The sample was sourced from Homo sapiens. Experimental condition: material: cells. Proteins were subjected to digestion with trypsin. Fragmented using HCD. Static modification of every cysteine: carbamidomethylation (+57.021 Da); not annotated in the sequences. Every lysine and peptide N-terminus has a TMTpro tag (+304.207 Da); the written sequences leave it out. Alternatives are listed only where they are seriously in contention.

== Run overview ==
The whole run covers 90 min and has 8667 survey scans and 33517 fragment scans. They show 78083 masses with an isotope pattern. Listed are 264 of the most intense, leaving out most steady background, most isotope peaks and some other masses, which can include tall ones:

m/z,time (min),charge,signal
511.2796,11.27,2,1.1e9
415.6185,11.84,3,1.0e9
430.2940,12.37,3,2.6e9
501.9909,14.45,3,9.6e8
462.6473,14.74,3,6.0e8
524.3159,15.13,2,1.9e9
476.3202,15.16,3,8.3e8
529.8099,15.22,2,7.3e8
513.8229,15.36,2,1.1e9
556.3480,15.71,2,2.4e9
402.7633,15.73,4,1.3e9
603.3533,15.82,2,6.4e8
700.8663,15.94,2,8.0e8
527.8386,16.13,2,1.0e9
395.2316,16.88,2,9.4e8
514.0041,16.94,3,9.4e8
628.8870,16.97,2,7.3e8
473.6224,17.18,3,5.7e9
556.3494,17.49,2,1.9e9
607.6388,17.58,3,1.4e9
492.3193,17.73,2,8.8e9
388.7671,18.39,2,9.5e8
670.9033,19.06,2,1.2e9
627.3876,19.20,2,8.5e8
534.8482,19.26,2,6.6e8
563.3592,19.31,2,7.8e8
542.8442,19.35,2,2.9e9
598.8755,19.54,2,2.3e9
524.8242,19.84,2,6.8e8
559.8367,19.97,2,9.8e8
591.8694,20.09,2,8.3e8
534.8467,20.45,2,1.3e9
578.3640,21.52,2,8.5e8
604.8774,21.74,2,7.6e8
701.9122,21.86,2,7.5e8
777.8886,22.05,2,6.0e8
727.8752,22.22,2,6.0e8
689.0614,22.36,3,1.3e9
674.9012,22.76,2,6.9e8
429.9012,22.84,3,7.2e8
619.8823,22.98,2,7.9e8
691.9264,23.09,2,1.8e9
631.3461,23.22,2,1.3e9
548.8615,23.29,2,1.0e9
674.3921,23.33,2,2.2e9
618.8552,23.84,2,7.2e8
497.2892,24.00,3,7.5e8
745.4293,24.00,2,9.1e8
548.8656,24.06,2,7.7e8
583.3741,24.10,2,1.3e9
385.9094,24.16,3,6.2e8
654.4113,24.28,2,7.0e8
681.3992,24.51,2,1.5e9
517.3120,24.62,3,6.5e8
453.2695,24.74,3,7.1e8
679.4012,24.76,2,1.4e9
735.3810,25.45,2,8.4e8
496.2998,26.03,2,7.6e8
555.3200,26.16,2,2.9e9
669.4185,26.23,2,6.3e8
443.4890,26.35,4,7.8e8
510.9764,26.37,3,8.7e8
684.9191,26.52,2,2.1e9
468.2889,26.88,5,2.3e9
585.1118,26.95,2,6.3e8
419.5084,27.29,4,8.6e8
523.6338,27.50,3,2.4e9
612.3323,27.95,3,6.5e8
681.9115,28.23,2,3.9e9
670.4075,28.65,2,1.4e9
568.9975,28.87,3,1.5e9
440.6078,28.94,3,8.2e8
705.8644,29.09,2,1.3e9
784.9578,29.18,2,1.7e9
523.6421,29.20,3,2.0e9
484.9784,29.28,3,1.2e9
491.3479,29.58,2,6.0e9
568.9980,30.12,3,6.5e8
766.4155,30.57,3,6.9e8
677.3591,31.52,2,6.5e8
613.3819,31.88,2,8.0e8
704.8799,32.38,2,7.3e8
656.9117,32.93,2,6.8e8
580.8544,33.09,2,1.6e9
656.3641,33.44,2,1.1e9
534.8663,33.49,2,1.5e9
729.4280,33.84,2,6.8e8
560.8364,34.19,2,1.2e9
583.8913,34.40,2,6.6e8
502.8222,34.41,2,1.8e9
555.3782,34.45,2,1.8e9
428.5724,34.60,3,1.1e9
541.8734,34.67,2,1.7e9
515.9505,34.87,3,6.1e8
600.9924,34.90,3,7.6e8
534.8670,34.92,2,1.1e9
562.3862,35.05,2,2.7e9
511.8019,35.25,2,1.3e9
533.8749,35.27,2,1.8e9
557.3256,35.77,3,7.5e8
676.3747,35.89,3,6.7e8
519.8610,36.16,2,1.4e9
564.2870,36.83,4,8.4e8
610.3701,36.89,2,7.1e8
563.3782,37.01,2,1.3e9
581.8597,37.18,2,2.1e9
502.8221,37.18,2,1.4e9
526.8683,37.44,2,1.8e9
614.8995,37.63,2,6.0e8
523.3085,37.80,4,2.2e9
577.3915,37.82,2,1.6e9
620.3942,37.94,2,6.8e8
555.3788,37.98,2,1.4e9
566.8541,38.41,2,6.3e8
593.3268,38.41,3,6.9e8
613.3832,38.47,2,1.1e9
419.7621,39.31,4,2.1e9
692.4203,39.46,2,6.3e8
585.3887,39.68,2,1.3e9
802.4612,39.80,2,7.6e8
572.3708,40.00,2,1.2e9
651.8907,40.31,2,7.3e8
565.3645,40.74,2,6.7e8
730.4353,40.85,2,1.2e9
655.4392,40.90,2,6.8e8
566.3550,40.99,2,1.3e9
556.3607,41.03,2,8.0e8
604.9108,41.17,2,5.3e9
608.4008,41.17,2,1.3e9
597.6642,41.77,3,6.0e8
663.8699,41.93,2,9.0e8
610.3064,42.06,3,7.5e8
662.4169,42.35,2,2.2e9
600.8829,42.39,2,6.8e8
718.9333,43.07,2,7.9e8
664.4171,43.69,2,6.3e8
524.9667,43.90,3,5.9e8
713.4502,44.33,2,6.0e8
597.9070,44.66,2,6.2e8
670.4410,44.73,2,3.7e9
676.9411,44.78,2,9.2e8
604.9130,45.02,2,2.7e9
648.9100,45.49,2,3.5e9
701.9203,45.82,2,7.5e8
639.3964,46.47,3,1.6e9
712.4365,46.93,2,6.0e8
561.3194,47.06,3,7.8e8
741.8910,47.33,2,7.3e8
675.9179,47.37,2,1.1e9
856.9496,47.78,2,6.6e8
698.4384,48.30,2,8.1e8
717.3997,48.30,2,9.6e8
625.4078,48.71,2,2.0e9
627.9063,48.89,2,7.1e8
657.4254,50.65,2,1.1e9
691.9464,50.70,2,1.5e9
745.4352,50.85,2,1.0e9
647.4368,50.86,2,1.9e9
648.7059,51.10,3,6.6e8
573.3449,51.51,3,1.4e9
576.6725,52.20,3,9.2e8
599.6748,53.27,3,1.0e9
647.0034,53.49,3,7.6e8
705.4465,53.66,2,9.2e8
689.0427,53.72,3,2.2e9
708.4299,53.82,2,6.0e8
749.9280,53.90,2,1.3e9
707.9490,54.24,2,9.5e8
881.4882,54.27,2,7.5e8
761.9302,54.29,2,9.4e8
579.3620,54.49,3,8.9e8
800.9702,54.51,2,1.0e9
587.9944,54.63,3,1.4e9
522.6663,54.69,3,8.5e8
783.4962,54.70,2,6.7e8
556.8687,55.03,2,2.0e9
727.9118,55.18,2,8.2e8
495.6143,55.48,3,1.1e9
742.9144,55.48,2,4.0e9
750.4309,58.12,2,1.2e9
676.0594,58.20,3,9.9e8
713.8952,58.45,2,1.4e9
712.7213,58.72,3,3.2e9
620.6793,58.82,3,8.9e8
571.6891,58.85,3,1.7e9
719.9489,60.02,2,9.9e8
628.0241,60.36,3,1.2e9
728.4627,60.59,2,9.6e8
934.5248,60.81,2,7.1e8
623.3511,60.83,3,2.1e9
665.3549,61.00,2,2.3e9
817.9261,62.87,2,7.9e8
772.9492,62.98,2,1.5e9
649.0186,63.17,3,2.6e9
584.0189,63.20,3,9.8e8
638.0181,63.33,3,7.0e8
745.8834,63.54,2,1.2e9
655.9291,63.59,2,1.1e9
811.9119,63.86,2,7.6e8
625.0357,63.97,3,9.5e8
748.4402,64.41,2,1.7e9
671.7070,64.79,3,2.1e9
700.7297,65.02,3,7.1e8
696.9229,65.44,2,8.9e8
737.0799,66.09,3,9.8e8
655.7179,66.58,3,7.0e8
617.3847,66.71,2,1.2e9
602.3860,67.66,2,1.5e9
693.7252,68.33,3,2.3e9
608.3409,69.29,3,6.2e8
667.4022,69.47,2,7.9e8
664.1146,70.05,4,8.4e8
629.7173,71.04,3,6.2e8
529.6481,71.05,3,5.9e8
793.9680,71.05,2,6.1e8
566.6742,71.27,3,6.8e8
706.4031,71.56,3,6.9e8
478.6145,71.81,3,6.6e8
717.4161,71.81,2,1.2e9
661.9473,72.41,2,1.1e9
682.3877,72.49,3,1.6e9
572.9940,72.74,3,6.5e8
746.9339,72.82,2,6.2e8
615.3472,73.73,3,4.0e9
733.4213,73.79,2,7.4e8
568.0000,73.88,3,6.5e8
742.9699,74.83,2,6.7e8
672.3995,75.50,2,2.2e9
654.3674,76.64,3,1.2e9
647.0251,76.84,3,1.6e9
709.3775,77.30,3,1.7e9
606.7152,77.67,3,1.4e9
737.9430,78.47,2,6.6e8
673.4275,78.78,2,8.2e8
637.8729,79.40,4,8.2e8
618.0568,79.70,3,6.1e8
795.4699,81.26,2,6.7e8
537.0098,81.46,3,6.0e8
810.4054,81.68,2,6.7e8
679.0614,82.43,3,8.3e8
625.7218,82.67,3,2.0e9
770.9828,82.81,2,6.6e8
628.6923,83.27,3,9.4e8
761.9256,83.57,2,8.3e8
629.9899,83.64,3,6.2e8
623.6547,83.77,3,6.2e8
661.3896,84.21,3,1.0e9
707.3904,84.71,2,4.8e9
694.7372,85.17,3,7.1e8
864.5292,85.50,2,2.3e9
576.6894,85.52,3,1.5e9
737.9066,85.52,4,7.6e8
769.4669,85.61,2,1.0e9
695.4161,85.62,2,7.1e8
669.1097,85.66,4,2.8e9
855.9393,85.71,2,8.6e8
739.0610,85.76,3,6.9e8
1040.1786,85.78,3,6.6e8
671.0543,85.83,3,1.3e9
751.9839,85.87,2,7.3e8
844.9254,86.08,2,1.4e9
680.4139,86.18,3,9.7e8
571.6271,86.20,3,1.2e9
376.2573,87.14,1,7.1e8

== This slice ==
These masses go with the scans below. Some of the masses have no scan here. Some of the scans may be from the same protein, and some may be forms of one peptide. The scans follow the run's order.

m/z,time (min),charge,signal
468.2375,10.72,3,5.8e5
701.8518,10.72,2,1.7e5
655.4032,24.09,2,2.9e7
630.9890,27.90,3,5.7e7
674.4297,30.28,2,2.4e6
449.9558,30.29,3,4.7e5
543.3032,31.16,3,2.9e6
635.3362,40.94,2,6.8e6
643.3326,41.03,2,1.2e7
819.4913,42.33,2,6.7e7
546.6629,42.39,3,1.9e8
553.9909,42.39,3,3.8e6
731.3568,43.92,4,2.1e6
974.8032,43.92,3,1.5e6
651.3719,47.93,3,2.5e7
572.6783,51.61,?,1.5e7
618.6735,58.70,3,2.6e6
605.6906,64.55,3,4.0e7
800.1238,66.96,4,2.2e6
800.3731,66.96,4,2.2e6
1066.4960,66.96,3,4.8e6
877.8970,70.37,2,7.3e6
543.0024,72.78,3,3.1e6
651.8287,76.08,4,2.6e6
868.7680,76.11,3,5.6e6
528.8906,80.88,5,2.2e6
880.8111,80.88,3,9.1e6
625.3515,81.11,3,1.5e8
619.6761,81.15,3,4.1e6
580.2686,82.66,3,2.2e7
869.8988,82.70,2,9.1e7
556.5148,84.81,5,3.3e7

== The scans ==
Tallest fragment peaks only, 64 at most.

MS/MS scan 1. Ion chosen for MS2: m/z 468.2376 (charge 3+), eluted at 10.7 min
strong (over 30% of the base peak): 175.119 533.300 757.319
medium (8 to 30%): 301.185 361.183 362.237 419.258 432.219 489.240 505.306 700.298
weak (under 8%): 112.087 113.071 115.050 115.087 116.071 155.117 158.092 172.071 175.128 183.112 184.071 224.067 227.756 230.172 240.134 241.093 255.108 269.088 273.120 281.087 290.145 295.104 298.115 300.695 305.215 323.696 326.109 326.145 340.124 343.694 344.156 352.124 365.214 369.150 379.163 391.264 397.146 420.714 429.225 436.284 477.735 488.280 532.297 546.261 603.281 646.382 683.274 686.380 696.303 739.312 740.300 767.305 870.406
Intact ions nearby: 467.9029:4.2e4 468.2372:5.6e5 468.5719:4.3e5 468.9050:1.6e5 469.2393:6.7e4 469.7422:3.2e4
What each peak is: 175.119 -> y1 | 290.145 -> y2 | 361.183 -> y3 | 432.219 -> y4 | 489.240 -> y5 | 546.261 -> y6 | 603.281 -> y7 | 700.298 -> y8 | 757.319 -> y9 | 379.163 -> y9^2 | 870.406 -> y10 | 362.237 -> b1 | 419.258 -> b2 | 533.300 -> b3 | 646.382 -> b4 | 158.092 -> y1-NH3 | 273.120 -> y2-NH3 | 344.156 -> y3-NH3 | 683.274 -> y8-NH3 | 739.312 -> y9-H2O | 740.300 -> y9-NH3 | 686.380 -> b5-NH3 | 391.264 -> a2 | 505.306 -> a3 | 115.050 -> internal GG | 172.071 -> internal GN | 269.088 -> internal GD(-18.01)GG | 112.087 -> immonium R-NH3 | 305.215 -> whole tag
Suggested sequence: GGNIGD(-18.01)GGGAADR
Posterior probability: 0.90

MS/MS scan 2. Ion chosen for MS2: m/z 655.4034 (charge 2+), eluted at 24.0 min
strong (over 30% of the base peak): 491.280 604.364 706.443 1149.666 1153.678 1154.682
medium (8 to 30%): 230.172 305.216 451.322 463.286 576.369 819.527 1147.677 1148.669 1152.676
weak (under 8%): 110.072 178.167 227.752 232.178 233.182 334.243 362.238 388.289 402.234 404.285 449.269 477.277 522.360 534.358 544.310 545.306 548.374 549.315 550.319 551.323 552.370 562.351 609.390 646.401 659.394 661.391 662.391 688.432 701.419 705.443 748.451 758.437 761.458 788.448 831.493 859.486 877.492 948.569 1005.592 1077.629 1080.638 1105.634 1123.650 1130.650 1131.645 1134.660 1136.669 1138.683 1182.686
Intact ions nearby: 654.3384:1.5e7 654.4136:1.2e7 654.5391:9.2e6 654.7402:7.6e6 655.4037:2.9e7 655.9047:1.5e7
What each peak is: 451.322 -> y1 | 552.370 -> y2 | 609.390 -> y3 | 706.443 -> y4 | 819.527 -> y5 | 948.569 -> y6 | 362.238 -> b1 | 491.280 -> b2 | 604.364 -> b3 | 701.419 -> b4 | 758.437 -> b5 | 859.486 -> b6 | 534.358 -> y2-H2O | 688.432 -> y4-H2O | 334.243 -> a1 | 463.286 -> a2 | 576.369 -> a3 | 831.493 -> a6 | 646.401 -> prec-H2O^2 | 305.216 -> whole tag
Suggested sequence: GELPGTK
Posterior probability: 0.99

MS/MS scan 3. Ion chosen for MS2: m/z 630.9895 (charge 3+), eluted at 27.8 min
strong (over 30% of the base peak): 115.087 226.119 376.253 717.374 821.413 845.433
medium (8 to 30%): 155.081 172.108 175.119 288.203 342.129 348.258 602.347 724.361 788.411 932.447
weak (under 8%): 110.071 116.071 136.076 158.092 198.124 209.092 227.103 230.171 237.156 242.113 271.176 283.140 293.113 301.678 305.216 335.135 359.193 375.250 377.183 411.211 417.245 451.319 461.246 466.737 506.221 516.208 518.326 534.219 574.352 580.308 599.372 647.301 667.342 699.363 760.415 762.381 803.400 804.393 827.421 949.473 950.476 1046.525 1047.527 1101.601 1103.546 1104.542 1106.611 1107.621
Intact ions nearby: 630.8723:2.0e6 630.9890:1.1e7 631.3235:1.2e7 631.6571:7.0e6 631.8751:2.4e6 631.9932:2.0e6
What each peak is: 175.119 -> y1 | 288.203 -> y2 | 417.245 -> y3 | 580.308 -> y4 | 667.342 -> y5 | 724.361 -> y6 | 821.413 -> y7 | 411.211 -> y7^2 | 949.473 -> y8 | 1046.525 -> y9 | 1103.546 -> y10 | 376.253 -> b1 | 602.347 -> b3 | 717.374 -> b4 | 788.411 -> b5 | 845.433 -> b6 | 158.092 -> y1-NH3 | 271.176 -> y2-NH3 | 803.400 -> y7-H2O | 804.393 -> y7-NH3 | 932.447 -> y8-NH3 | 699.363 -> b4-H2O | 827.421 -> b6-H2O | 348.258 -> a1 | 574.352 -> a3 | 760.415 -> a5 | 155.081 -> internal GP | 198.124 -> internal PQ-CO | 209.092 -> internal PE-H2O | 226.119 -> internal PQ | 227.103 -> internal PE | 242.113 -> internal PGS | 283.140 -> internal GPQ | 293.113 -> internal YE | 342.129 -> internal PED | 534.219 -> internal PGSYE | 647.301 -> internal PGSYEI | 136.076 -> immonium Y | 305.216 -> whole tag | 1047.527 -> y9 M+1 | 1104.542 -> y10 M+1
Suggested sequence: APEDAGPQPGSYEIR
Posterior probability: 0.99

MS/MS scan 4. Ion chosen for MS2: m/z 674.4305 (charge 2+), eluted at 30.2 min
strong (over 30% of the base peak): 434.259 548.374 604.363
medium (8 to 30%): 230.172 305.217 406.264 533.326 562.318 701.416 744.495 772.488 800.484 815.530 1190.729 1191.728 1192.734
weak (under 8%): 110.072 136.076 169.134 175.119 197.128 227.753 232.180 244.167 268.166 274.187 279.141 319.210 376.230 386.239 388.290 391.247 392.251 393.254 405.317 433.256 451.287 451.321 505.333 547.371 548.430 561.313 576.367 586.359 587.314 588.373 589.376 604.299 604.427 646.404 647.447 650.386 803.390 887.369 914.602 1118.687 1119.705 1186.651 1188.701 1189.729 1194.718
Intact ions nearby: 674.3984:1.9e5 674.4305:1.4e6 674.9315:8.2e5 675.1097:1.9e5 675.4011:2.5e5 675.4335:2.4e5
What each peak is: 451.321 -> y1 | 548.374 -> y2 | 647.447 -> y3 | 744.495 -> y4 | 815.530 -> y5 | 914.602 -> y6 | 434.259 -> b1 | 533.326 -> b2 | 604.363 -> b3 | 701.416 -> b4 | 800.484 -> b5 | 406.264 -> a1 | 505.333 -> a2 | 576.367 -> a3 | 772.488 -> a5 | 169.134 -> internal PV-CO | 197.128 -> internal PV | 268.166 -> internal VAP | 305.217 -> whole tag
Suggested sequence: EVAPVPK
Posterior probability: 0.99

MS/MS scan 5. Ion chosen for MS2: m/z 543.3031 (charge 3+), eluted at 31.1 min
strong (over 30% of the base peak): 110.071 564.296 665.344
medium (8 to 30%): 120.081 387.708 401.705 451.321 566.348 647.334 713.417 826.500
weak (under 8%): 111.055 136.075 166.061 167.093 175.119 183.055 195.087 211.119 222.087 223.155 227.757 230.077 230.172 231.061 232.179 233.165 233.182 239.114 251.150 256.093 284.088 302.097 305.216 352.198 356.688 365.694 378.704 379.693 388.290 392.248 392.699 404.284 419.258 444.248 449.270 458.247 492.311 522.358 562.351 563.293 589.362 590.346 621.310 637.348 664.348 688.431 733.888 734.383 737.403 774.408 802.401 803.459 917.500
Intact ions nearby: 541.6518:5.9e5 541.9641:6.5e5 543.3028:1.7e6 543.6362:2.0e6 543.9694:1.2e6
What each peak is: 451.321 -> y1 | 566.348 -> y2 | 713.417 -> y3 | 826.500 -> y4 | 392.248 -> b1 | 449.270 -> b2 | 564.296 -> b3 | 665.344 -> b4 | 802.401 -> b5 | 401.705 -> b5^2 | 458.247 -> b6^2 | 647.334 -> b4-H2O | 392.699 -> b5-H2O^2 | 637.348 -> a4 | 774.408 -> a5 | 211.119 -> internal TH-CO | 223.155 -> internal HL-CO | 239.114 -> internal TH | 251.150 -> internal HL | 352.198 -> internal THL | 110.071 -> immonium H | 120.081 -> immonium F | 305.216 -> whole tag
Suggested sequence: SGDTHLFDK
Posterior probability: 0.99

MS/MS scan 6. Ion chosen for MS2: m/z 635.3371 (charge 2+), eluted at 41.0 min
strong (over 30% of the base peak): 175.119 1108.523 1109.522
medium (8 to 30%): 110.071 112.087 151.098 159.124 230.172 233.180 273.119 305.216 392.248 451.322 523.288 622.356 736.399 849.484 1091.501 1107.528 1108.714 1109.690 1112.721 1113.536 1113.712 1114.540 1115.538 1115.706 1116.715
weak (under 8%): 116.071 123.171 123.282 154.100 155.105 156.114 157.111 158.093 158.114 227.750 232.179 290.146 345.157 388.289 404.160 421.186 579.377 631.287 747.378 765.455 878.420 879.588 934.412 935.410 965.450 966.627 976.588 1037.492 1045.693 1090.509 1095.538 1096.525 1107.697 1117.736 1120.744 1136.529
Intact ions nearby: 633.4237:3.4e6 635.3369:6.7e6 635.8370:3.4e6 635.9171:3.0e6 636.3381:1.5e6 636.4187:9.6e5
What each peak is: 175.119 -> y1 | 290.146 -> y2 | 421.186 -> y3 | 747.378 -> y6 | 878.420 -> y7 | 392.248 -> b1 | 523.288 -> b2 | 622.356 -> b3 | 736.399 -> b4 | 849.484 -> b5 | 158.093 -> y1-NH3 | 273.119 -> y2-NH3 | 404.160 -> y3-NH3 | 631.287 -> y5-NH3 | 345.157 -> internal MVN | 112.087 -> immonium R-NH3 | 305.216 -> whole tag
Suggested sequence: SMVNLMDR
Posterior probability: 0.99

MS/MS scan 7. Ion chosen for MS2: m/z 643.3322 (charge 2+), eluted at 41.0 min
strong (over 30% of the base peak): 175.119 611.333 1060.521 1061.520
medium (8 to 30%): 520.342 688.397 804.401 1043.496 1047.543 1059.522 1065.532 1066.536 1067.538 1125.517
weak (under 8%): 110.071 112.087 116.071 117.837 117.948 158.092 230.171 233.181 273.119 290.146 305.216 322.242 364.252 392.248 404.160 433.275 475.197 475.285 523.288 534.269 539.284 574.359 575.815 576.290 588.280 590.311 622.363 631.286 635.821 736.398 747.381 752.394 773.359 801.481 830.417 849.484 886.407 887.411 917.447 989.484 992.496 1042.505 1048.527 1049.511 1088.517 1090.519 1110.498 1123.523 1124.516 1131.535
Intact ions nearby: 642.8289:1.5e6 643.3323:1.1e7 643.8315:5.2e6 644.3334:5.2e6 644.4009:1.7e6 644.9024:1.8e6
Relative to scan 6, this peptide measures about 15.99 Da heavier. Recurring here: that scan's b1, y1, y2 and y6. Moved by the same mass: scan 6's b2 to 539.284, b4 to 752.394.
What each peak is: 175.119 -> y1 | 290.146 -> y2 | 534.269 -> y4 | 747.381 -> y6 | 392.248 -> b1 | 539.284 -> b2 | 752.394 -> b4 | 158.092 -> y1-NH3 | 273.119 -> y2-NH3 | 404.160 -> y3-NH3 | 631.286 -> y5-NH3 | 830.417 -> y7-CH4SO | 475.285 -> b2-CH4SO | 688.397 -> b4-CH4SO | 801.481 -> b5-CH4SO | 1047.543 -> b7-CH4SO | 364.252 -> a1 | 611.333 -> prec-CH4SO^2 | 112.087 -> immonium R-NH3 | 305.216 -> whole tag
Suggested sequence: SM(+15.99)VNLMDR
Posterior probability: 0.99

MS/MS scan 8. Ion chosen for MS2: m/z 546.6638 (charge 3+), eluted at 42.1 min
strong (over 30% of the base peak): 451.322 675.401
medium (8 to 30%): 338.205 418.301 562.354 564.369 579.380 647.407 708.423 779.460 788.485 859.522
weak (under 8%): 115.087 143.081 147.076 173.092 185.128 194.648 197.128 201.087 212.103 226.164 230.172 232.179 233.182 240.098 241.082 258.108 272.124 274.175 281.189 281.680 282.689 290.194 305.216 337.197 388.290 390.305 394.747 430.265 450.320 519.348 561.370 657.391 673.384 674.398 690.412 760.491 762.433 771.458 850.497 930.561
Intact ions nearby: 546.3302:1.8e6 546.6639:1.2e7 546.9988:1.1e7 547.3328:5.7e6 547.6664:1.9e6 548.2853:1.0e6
What each peak is: 451.322 -> y1 | 226.164 -> y1^2 | 579.380 -> y2 | 290.194 -> y2^2 | 708.423 -> y3 | 779.460 -> y4 | 850.497 -> y5 | 418.301 -> b1 | 675.401 -> b3 | 788.485 -> b4 | 859.522 -> b5 | 930.561 -> b6 | 561.370 -> y2-H2O | 562.354 -> y2-NH3 | 281.680 -> y2-NH3^2 | 690.412 -> y3-H2O | 762.433 -> y4-NH3 | 657.391 -> b3-H2O | 771.458 -> b4-NH3 | 390.305 -> a1 | 519.348 -> a2 | 647.407 -> a3 | 760.491 -> a4 | 115.087 -> internal AA-CO | 143.081 -> internal AA | 173.092 -> internal AE-CO | 185.128 -> internal IA | 201.087 -> internal AE | 240.098 -> internal EQ-H2O | 258.108 -> internal EQ | 272.124 -> internal AAE | 305.216 -> whole tag
Suggested sequence: LEQIAAEQK
Posterior probability: 0.99

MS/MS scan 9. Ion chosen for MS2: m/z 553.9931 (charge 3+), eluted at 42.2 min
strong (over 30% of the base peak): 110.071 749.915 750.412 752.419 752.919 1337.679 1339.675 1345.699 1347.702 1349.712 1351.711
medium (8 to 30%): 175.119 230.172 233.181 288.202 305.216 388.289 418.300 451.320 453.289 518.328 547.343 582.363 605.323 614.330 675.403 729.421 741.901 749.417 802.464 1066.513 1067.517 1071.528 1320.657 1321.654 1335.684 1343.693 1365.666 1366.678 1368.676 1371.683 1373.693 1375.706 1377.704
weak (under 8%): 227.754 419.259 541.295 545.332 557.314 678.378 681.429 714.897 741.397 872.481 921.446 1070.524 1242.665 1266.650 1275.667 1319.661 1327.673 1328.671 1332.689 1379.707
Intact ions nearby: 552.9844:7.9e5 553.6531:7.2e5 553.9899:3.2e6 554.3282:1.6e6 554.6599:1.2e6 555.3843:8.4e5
What each peak is: no assignments
Suggested sequence: no peptide assigned

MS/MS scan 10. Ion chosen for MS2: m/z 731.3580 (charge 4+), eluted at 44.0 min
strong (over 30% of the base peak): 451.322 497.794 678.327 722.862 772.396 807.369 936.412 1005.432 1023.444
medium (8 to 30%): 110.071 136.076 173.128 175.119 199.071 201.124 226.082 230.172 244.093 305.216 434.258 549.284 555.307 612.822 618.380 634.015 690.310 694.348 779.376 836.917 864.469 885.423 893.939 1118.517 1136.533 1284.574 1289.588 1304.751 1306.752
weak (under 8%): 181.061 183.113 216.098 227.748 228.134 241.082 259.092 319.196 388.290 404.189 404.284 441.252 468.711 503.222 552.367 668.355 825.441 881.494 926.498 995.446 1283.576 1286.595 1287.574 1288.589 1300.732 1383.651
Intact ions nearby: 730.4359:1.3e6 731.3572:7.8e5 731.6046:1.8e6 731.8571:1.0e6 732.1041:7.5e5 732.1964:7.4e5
What each peak is: 451.322 -> y1 | 881.494 -> y5 | 441.252 -> y5^2 | 497.794 -> y6^2 | 555.307 -> y7^2 | 612.822 -> y8^2 | 694.348 -> y9^2 | 722.862 -> y10^2 | 772.396 -> y11^2 | 836.917 -> y12^2 | 893.939 -> y13^2 | 434.258 -> b1 | 549.284 -> b2 | 678.327 -> b3 | 807.369 -> b4 | 936.412 -> b5 | 1023.444 -> b6 | 1136.533 -> b7 | 864.469 -> y5-NH3 | 885.423 -> y13-NH3^2 | 1005.432 -> b6-H2O | 1118.517 -> b7-H2O | 779.376 -> a4 | 995.446 -> a6 | 173.128 -> internal SL-CO | 183.113 -> internal SL-H2O | 201.124 -> internal SL | 216.098 -> internal NE-CO | 226.082 -> internal NE-H2O | 228.134 -> internal LN | 241.082 -> internal EE-H2O | 244.093 -> internal NE | 259.092 -> internal EE | 136.076 -> immonium Y | 305.216 -> whole tag
Suggested sequence: EDEEESLNEVGYDDIGGCRK
Posterior probability: 0.99

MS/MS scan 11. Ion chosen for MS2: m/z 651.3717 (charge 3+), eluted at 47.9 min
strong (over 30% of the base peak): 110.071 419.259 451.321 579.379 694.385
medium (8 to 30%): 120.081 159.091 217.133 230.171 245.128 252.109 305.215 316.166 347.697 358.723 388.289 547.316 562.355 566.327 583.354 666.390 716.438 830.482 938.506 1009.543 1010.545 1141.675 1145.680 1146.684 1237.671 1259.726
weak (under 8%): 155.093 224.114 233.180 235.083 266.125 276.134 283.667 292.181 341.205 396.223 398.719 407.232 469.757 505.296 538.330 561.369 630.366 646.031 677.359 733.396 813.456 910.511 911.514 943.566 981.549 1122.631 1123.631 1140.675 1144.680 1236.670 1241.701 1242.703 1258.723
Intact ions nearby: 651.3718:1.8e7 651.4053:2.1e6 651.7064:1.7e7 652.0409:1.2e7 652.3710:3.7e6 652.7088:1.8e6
What each peak is: 451.321 -> y1 | 579.379 -> y2 | 716.438 -> y3 | 358.723 -> y3^2 | 830.482 -> y4 | 943.566 -> y5 | 1258.723 -> y8 | 419.259 -> b1 | 566.327 -> b2 | 694.385 -> b3 | 938.506 -> b5 | 1009.543 -> b6 | 1122.631 -> b7 | 1236.670 -> b8 | 561.369 -> y2-H2O | 562.355 -> y2-NH3 | 813.456 -> y4-NH3 | 407.232 -> y4-NH3^2 | 1241.701 -> y8-NH3 | 677.359 -> b3-NH3 | 538.330 -> a2 | 666.390 -> a3 | 910.511 -> a5 | 981.549 -> a6 | 217.133 -> internal PF-CO | 224.114 -> internal NH-CO | 245.128 -> internal PF | 252.109 -> internal NH | 266.125 -> internal HQ | 276.134 -> internal FQ | 316.166 -> internal PFA | 110.071 -> immonium H | 120.081 -> immonium F | 305.215 -> whole tag | 911.514 -> a5 M+1 | 1010.545 -> b6 M+1 | 1242.703 -> y8-NH3 M+1
Suggested sequence: NFQPFALNHQK
Posterior probability: 0.99

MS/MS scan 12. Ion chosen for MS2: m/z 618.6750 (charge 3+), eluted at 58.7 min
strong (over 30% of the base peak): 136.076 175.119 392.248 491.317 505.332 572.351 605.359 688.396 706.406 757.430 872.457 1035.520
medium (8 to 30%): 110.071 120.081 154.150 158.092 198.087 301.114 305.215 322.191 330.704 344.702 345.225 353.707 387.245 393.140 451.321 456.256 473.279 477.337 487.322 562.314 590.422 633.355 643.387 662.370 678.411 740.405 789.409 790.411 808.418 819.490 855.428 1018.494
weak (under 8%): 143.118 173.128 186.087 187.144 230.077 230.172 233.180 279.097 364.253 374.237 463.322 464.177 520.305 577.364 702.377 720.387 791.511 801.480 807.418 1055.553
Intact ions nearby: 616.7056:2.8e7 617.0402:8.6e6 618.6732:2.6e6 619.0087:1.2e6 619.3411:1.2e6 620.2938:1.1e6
What each peak is: 175.119 -> y1 | 345.225 -> y3 | 473.279 -> y4 | 572.351 -> y5 | 643.387 -> y6 | 757.430 -> y7 | 872.457 -> y8 | 1035.520 -> y9 | 392.248 -> b1 | 491.317 -> b2 | 605.359 -> b3 | 706.406 -> b4 | 819.490 -> b5 | 158.092 -> y1-NH3 | 456.256 -> y4-NH3 | 740.405 -> y7-NH3 | 855.428 -> y8-NH3 | 1018.494 -> y9-NH3 | 688.396 -> b4-H2O | 801.480 -> b5-H2O | 364.253 -> a1 | 463.322 -> a2 | 577.364 -> a3 | 678.411 -> a4 | 186.087 -> internal NA | 230.077 -> internal DN | 279.097 -> internal YD | 301.114 -> internal DNA | 393.140 -> internal YDN | 464.177 -> internal YDNA | 136.076 -> immonium Y | 305.215 -> whole tag
Suggested sequence: SVNTIYDNAVQGLR
Posterior probability: 0.99

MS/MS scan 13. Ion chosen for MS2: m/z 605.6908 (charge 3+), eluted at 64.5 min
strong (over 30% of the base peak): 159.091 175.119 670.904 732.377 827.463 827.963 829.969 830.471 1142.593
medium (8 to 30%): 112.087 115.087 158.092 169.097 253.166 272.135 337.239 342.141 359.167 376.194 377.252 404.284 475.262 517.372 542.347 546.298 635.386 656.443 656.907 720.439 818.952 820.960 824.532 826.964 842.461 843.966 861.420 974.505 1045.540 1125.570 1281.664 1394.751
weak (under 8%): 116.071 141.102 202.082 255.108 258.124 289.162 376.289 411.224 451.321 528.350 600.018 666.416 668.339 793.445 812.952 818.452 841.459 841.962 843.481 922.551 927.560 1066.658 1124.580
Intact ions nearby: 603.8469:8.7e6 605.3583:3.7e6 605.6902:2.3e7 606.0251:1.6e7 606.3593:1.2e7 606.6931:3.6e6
What each peak is: 175.119 -> y1 | 289.162 -> y2 | 376.194 -> y3 | 475.262 -> y4 | 546.298 -> y5 | 732.377 -> y6 | 861.420 -> y7 | 974.505 -> y8 | 1045.540 -> y9 | 1142.593 -> y10 | 404.284 -> b1 | 337.239 -> b3^2 | 542.347 -> b7^2 | 635.386 -> b8^2 | 670.904 -> b9^2 | 720.439 -> b10^2 | 158.092 -> y1-NH3 | 272.135 -> y2-NH3 | 359.167 -> y3-NH3 | 1124.580 -> y10-H2O | 1125.570 -> y10-NH3 | 1281.664 -> y11-NH3 | 1394.751 -> y12-NH3 | 656.443 -> b3-NH3 | 377.252 -> b4-NH3^2 | 824.532 -> b5-NH3 | 1066.658 -> b7-NH3 | 376.289 -> a1 | 600.018 -> prec-NH3^3 | 141.102 -> internal PA-CO | 169.097 -> internal PA | 202.082 -> internal SN | 258.124 -> internal WA | 411.224 -> internal PALE | 668.339 -> internal PALEWA | 112.087 -> immonium R-NH3 | 159.091 -> immonium W
Suggested sequence: VLRPALEWAVSNR
Posterior probability: 0.99

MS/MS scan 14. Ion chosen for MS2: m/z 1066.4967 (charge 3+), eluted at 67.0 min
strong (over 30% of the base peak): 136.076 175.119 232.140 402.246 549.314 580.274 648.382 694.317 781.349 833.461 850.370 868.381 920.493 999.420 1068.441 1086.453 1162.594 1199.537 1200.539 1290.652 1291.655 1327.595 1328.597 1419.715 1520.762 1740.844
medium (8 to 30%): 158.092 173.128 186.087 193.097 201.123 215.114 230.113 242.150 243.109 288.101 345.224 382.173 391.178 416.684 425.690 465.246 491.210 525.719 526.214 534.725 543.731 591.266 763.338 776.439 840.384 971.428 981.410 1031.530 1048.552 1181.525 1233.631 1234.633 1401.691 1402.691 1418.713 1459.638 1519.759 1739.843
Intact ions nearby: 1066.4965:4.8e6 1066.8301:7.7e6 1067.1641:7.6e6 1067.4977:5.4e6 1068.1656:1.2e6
What each peak is: 175.119 -> y1 | 232.140 -> y2 | 345.224 -> y3 | 402.246 -> y4 | 549.314 -> y5 | 648.382 -> y6 | 776.439 -> y7 | 833.461 -> y8 | 920.493 -> y9 | 1048.552 -> y10 | 1162.594 -> y11 | 1233.631 -> y12 | 1290.652 -> y13 | 1418.713 -> y14 | 1519.759 -> y15 | 1739.843 -> y17 | 465.246 -> b1 | 580.274 -> b2 | 694.317 -> b3 | 781.349 -> b4 | 868.381 -> b5 | 999.420 -> b6 | 1086.453 -> b7 | 1199.537 -> b8 | 1327.595 -> b9 | 158.092 -> y1-NH3 | 215.114 -> y2-NH3 | 1031.530 -> y10-NH3 | 1401.691 -> y14-NH3 | 763.338 -> b4-H2O | 850.370 -> b5-H2O | 981.410 -> b6-H2O | 1068.441 -> b7-H2O | 1181.525 -> b8-H2O | 840.384 -> a5 | 971.428 -> a6 | 173.128 -> internal SL-CO | 186.087 -> internal QG | 201.123 -> internal SL | 230.113 -> internal TQ | 242.150 -> internal LQ | 243.109 -> internal NQ | 136.076 -> immonium Y | 1200.539 -> b8 M+1 | 1234.633 -> y12 M+1 | 1291.655 -> y13 M+1 | 1328.597 -> b9 M+1 | 1402.691 -> y14-NH3 M+1 | 1419.715 -> y14 M+1 | 1520.762 -> y15 M+1 | 1740.844 -> y17 M+1
Suggested sequence: CDNSSMSLQMGYTQGANQSGQVFGLGR
Posterior probability: 0.99

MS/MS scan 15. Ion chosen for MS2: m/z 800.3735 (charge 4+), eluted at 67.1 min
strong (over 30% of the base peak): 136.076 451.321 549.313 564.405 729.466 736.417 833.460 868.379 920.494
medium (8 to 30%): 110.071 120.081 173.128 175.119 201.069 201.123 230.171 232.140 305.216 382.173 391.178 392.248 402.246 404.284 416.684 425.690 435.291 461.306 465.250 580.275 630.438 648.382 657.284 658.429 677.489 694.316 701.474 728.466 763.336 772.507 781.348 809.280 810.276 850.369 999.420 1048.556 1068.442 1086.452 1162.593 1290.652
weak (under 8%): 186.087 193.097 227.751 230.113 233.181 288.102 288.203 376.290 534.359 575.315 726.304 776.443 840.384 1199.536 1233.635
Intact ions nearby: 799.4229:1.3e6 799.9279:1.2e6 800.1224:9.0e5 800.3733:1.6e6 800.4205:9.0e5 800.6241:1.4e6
What each peak is: 175.119 -> y1 | 232.140 -> y2 | 402.246 -> y4 | 549.313 -> y5 | 648.382 -> y6 | 776.443 -> y7 | 833.460 -> y8 | 920.494 -> y9 | 1048.556 -> y10 | 1162.593 -> y11 | 1233.635 -> y12 | 1290.652 -> y13 | 465.250 -> b1 | 580.275 -> b2 | 694.316 -> b3 | 781.348 -> b4 | 868.379 -> b5 | 999.420 -> b6 | 1086.452 -> b7 | 1199.536 -> b8 | 763.336 -> b4-H2O | 850.369 -> b5-H2O | 1068.442 -> b7-H2O | 840.384 -> a5 | 173.128 -> internal SL-CO | 186.087 -> internal QG | 201.123 -> internal SL | 230.113 -> internal TQ | 120.081 -> immonium F | 136.076 -> immonium Y | 305.216 -> whole tag
Suggested sequence: CDNSSMSLQMGYTQGANQSGQVFGLGR at M+1
Posterior probability: 0.85
Runners-up: CDNSSMSLQMGYTQ(+0.98)GANQSGQVFGLGR 0.05; CDNSSMSLQ(+0.98)MGYTQGANQSGQVFGLGR 0.05
The extra dalton could be deamidation or an isotope peak.

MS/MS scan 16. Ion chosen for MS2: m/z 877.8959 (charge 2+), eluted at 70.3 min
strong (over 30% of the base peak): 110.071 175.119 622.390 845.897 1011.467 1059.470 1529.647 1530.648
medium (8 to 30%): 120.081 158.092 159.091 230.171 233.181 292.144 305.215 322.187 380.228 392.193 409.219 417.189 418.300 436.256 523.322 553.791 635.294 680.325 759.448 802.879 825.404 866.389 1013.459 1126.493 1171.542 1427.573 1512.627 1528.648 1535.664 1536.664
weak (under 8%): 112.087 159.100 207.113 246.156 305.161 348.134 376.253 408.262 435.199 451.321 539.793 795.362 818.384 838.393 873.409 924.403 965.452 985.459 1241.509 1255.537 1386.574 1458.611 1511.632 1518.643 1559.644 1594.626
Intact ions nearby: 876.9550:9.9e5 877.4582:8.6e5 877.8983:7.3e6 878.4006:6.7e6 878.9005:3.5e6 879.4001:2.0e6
What each peak is: 175.119 -> y1 | 322.187 -> y2 | 409.219 -> y3 | 436.256 -> b1 | 680.325 -> b3 | 866.389 -> b5 | 1013.459 -> b6 | 158.092 -> y1-NH3 | 305.161 -> y2-NH3 | 392.193 -> y3-NH3 | 825.404 -> y6-CH4SO | 1011.467 -> y8-CH4SO | 1126.493 -> y9-CH4SO | 1255.537 -> y10-CH4SO | 408.262 -> a1 | 838.393 -> a5 | 985.459 -> a6 | 845.897 -> prec-CH4SO^2 | 112.087 -> immonium R-NH3 | 120.081 -> immonium F | 159.091 -> immonium W | 305.215 -> whole tag
Suggested sequence: MEDGEFWM(+15.99)SFR
Posterior probability: 0.98

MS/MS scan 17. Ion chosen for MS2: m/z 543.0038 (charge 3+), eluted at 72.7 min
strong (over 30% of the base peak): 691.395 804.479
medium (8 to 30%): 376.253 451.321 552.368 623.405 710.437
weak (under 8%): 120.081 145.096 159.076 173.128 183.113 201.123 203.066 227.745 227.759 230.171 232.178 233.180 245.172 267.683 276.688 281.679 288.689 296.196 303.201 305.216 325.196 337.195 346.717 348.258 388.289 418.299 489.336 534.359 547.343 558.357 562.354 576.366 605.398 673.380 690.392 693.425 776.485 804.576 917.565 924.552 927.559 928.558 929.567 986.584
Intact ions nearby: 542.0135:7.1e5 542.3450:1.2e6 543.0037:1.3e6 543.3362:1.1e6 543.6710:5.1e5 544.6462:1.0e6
What each peak is: 451.321 -> y1 | 552.368 -> y2 | 276.688 -> y2^2 | 623.405 -> y3 | 710.437 -> y4 | 376.253 -> b1 | 489.336 -> b2 | 576.366 -> b3 | 691.395 -> b4 | 804.479 -> b5 | 917.565 -> b6 | 534.359 -> y2-H2O | 267.683 -> y2-H2O^2 | 605.398 -> y3-H2O | 303.201 -> y3-H2O^2 | 346.717 -> y4-H2O^2 | 558.357 -> b3-H2O | 673.380 -> b4-H2O | 986.584 -> b7-H2O | 348.258 -> a1 | 776.485 -> a5 | 159.076 -> internal SA | 173.128 -> internal LS-CO | 183.113 -> internal LS-H2O | 201.123 -> internal LS | 203.066 -> internal SD | 305.216 -> whole tag
Suggested sequence: ALSDLISATK
Posterior probability: 0.99

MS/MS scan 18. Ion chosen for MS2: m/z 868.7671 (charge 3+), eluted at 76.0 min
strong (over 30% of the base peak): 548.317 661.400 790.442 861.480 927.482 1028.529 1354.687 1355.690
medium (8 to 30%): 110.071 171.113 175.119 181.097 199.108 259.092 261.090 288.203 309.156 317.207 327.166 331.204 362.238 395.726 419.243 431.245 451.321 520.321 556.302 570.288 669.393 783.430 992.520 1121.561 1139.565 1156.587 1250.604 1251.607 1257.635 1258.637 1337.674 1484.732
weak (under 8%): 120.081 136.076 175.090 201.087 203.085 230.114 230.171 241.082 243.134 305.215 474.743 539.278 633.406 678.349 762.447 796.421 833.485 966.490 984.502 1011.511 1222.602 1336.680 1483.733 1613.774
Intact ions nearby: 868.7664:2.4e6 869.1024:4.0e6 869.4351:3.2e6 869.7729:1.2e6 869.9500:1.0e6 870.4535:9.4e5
What each peak is: 175.119 -> y1 | 288.203 -> y2 | 419.243 -> y3 | 556.302 -> y4 | 783.430 -> y6 | 927.482 -> y8 | 1028.529 -> y9 | 1156.587 -> y10 | 1257.635 -> y11 | 1354.687 -> y12 | 1483.733 -> y13 | 362.238 -> b1 | 548.317 -> b2 | 661.400 -> b3 | 790.442 -> b4 | 861.480 -> b5 | 992.520 -> b6 | 1121.561 -> b7 | 1250.604 -> b8 | 539.278 -> y4-NH3 | 1011.511 -> y9-NH3 | 1139.565 -> y10-NH3 | 570.288 -> y10-NH3^2 | 1336.680 -> y12-H2O | 1337.674 -> y12-NH3 | 520.321 -> a2 | 633.406 -> a3 | 762.447 -> a4 | 833.485 -> a5 | 1222.602 -> a8 | 171.113 -> internal PT-CO | 175.090 -> internal AM-CO | 181.097 -> internal PT-H2O | 199.108 -> internal PT | 201.087 -> internal EA | 203.085 -> internal AM | 230.114 -> internal TQ | 241.082 -> internal EE-H2O | 243.134 -> internal LE | 259.092 -> internal EE | 261.090 -> internal ME | 309.156 -> internal PTQ-H2O | 327.166 -> internal PTQ | 110.071 -> immonium H | 305.215 -> whole tag | 1251.607 -> b8 M+1 | 1258.637 -> y11 M+1 | 1355.690 -> y12 M+1 | 1484.732 -> y13 M+1
Suggested sequence: GWLEAMEEPTQTGSNLHMLR
Posterior probability: 0.99

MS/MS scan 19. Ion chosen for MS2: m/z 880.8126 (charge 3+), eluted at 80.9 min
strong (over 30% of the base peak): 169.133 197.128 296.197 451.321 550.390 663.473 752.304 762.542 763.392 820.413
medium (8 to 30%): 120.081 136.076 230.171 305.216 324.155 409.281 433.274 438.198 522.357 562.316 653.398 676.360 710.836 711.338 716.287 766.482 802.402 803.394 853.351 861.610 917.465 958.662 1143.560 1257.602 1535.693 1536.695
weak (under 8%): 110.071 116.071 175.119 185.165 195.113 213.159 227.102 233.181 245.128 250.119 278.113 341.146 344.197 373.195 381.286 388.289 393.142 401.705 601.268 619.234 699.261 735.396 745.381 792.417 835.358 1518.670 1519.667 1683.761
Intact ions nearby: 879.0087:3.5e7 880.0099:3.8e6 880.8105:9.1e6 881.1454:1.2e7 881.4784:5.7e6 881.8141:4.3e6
What each peak is: 451.321 -> y1 | 550.390 -> y2 | 663.473 -> y3 | 762.542 -> y4 | 861.610 -> y5 | 958.662 -> y6 | 433.274 -> b1 | 562.316 -> b2 | 676.360 -> b3 | 763.392 -> b4 | 820.413 -> b5 | 917.465 -> b6 | 1143.560 -> b8 | 1257.602 -> b9 | 1535.693 -> b11 | 745.381 -> b4-H2O | 802.402 -> b5-H2O | 803.394 -> b5-NH3 | 1518.670 -> b11-NH3 | 735.396 -> a4 | 792.417 -> a5 | 169.133 -> internal PV-CO | 185.165 -> internal VI-CO | 195.113 -> internal PP | 197.128 -> internal PV | 213.159 -> internal VI | 227.102 -> internal PE | 245.128 -> internal FP | 250.119 -> internal NY-CO | 278.113 -> internal NY | 296.197 -> internal PVV | 324.155 -> internal PPE | 341.146 -> internal PEN | 344.197 -> internal FPV | 393.142 -> internal NYD | 409.281 -> internal PVVI | 438.198 -> internal PPEN | 619.234 -> internal PENYD | 716.287 -> internal PPENYD | 120.081 -> immonium F | 136.076 -> immonium Y | 305.216 -> whole tag | 1519.667 -> b11-NH3 M+1 | 1536.695 -> b11 M+1
Suggested sequence: QENSGPPENYDFPVVIVK
Posterior probability: 0.99

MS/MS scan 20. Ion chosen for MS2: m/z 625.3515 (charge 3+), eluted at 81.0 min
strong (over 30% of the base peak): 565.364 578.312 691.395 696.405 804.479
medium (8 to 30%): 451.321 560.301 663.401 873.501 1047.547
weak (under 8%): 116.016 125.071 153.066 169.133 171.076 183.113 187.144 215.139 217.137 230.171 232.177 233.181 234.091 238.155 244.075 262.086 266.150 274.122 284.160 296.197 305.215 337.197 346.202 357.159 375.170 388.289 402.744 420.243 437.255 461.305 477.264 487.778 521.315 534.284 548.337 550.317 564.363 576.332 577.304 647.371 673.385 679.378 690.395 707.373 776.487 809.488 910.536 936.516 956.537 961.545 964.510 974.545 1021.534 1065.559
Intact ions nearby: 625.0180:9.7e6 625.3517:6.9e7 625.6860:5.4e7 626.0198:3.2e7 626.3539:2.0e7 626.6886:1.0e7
What each peak is: 451.321 -> y1 | 565.364 -> y2 | 696.405 -> y3 | 809.488 -> y4 | 910.536 -> y5 | 420.243 -> b1 | 477.264 -> b2 | 578.312 -> b3 | 691.395 -> b4 | 804.479 -> b5 | 964.510 -> b6 | 1065.559 -> b7 | 548.337 -> y2-NH3 | 679.378 -> y3-NH3 | 690.395 -> y9-H2O^2 | 560.301 -> b3-H2O | 673.385 -> b4-H2O | 1047.547 -> b7-H2O | 550.317 -> a3 | 663.401 -> a4 | 776.487 -> a5 | 936.516 -> a6 | 187.144 -> internal TI-CO | 215.139 -> internal TI | 234.091 -> internal CT-CO | 244.075 -> internal CT-H2O | 262.086 -> internal CT | 274.122 -> internal LC | 357.159 -> internal LCT-H2O | 375.170 -> internal LCT | 305.215 -> whole tag
Suggested sequence: DGTILCTLMNK
Posterior probability: 0.99

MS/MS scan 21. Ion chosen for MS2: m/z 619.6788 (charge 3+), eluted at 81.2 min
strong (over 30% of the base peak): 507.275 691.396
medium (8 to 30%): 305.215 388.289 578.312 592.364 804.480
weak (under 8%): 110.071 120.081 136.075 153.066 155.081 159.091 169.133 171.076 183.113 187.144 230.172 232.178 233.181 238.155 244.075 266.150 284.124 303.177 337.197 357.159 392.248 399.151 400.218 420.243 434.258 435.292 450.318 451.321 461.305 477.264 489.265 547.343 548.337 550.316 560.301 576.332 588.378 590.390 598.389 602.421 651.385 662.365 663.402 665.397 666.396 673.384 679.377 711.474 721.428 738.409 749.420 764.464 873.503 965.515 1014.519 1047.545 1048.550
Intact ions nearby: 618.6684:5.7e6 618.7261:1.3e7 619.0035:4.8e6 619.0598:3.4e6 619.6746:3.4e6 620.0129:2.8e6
Against scan 20, this peptide measures about 17.02 Da lighter. Recurring here: that scan's b1, b2, b3, b4, b5 and y1. Shifted by that mass: scan 20's y2 to 548.337, y3 to 679.377.
What each peak is: 451.321 -> y1 | 548.337 -> y2 | 679.377 -> y3 | 420.243 -> b1 | 477.264 -> b2 | 578.312 -> b3 | 691.396 -> b4 | 804.480 -> b5 | 560.301 -> b3-H2O | 673.384 -> b4-H2O | 1047.545 -> b7-H2O | 392.248 -> a1 | 550.316 -> a3 | 663.402 -> a4 | 305.215 -> whole tag
Suggested sequence: DGTILCTLMN(-17.03)K
Posterior probability: 0.75

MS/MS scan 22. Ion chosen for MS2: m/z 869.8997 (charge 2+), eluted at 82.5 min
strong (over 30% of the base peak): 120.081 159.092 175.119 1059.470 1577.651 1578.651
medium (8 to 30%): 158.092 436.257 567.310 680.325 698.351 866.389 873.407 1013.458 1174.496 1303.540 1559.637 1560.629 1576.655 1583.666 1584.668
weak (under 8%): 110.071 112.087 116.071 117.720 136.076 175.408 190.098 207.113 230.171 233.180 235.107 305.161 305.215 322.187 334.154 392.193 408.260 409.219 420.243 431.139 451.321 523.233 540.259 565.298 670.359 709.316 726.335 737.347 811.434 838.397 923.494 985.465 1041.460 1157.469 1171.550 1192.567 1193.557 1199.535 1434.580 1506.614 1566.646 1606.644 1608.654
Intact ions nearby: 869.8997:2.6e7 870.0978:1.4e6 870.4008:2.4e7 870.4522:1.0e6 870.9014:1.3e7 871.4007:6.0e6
Relative to scan 16, the neutral mass is about 15.99 Da lighter. The peaks in common include scan 16's b1, b3, b5, b6, y1, y2 and y3.
What each peak is: 175.119 -> y1 | 322.187 -> y2 | 409.219 -> y3 | 540.259 -> y4 | 726.335 -> y5 | 873.407 -> y6 | 1059.470 -> y8 | 1174.496 -> y9 | 1303.540 -> y10 | 436.257 -> b1 | 565.298 -> b2 | 680.325 -> b3 | 737.347 -> b4 | 866.389 -> b5 | 1013.458 -> b6 | 1199.535 -> b7 | 158.092 -> y1-NH3 | 305.161 -> y2-NH3 | 392.193 -> y3-NH3 | 523.233 -> y4-NH3 | 709.316 -> y5-NH3 | 1041.460 -> y8-H2O | 1157.469 -> y9-NH3 | 408.260 -> a1 | 838.397 -> a5 | 985.465 -> a6 | 207.113 -> internal SF-CO | 235.107 -> internal SF | 334.154 -> internal FW | 431.139 -> internal EDGE | 112.087 -> immonium R-NH3 | 120.081 -> immonium F | 159.092 -> immonium W | 305.215 -> whole tag
Suggested sequence: MEDGEFWMSFR
Posterior probability: 0.99

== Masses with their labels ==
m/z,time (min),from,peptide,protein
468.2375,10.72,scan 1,GGNIGD(-18.01)GGGAADR,VCP
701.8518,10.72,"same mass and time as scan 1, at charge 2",GGNIGD(-18.01)GGGAADR,VCP
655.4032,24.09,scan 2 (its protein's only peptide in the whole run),GELPGTK,P4HA2 (rests on one peptide)
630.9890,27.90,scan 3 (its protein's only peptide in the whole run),APEDAGPQPGSYEIR,HEBP2 (rests on one peptide)
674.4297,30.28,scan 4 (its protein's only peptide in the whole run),EVAPVPK,QPRT (rests on one peptide)
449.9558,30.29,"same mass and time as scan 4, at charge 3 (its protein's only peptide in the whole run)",EVAPVPK,QPRT (rests on one peptide)
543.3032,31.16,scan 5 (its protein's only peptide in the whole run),SGDTHLFDK,MTMR14 (rests on one peptide)
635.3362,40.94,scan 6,SMVNLMDR,CAPN1
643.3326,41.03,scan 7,SM(+15.99)VNLMDR,CAPN1
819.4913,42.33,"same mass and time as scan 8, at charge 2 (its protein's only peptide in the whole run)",LEQIAAEQK,RALY (rests on one peptide)
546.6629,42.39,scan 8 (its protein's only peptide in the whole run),LEQIAAEQK,RALY (rests on one peptide)
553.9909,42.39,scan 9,unknown,-
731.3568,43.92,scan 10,EDEEESLNEVGYDDIGGCRK,VCP
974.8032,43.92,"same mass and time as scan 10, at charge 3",EDEEESLNEVGYDDIGGCRK,VCP
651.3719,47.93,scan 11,NFQPFALNHQK,RMND5A
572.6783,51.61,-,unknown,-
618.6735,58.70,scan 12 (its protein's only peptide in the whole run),SVNTIYDNAVQGLR,LRRC59 (rests on one peptide)
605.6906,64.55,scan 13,VLRPALEWAVSNR,RMND5A
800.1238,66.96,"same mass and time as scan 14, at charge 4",CDNSSMSLQMGYTQGANQSGQVFGLGR,CNN2
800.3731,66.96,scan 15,CDNSSMSLQMGYTQGANQSGQVFGLGR at M+1,CNN2
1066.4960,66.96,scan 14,CDNSSMSLQMGYTQGANQSGQVFGLGR,CNN2
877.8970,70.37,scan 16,MEDGEFWM(+15.99)SFR,CAPN1
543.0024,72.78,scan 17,ALSDLISATK,TLN2
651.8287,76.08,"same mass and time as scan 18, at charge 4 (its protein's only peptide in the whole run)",GWLEAMEEPTQTGSNLHMLR,CAND2 (rests on one peptide)
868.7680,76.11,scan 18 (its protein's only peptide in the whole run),GWLEAMEEPTQTGSNLHMLR,CAND2 (rests on one peptide)
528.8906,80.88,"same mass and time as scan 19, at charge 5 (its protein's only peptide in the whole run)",QENSGPPENYDFPVVIVK,TRIM24 (rests on one peptide)
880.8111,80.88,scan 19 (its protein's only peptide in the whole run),QENSGPPENYDFPVVIVK,TRIM24 (rests on one peptide)
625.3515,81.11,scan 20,DGTILCTLMNK,CNN2
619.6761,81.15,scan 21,DGTILCTLMN(-17.03)K (uncertain),"CNN2, if the peptide is right"
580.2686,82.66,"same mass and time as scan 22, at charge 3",MEDGEFWMSFR,CAPN1
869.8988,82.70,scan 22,MEDGEFWMSFR,CAPN1
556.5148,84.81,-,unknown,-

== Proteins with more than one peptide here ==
- Scans 1 and 10: 2 peptides of Transitional endoplasmic reticulum ATPase (VCP, P55072). These scans cover residues 192-211 and 587-599 of its 806 residues.
- Scans 6, 7, 16 and 22: 2 peptides of Calpain-1 catalytic subunit (CAPN1, P07384). These scans cover residues 329-339 and 592-599 of its 714 residues.
- Scans 11 and 13: 2 peptides of E3 ubiquitin-protein transferase RMND5A (RMND5A, Q9H871). These scans cover residues 168-180 and 219-229 of its 391 residues.
- Scans 14, 15 and 20: 2 peptides of Calponin-2 (CNN2, Q99439). These scans cover residues 56-66 and 240-266 of its 309 residues. Scan 21 may belong here too.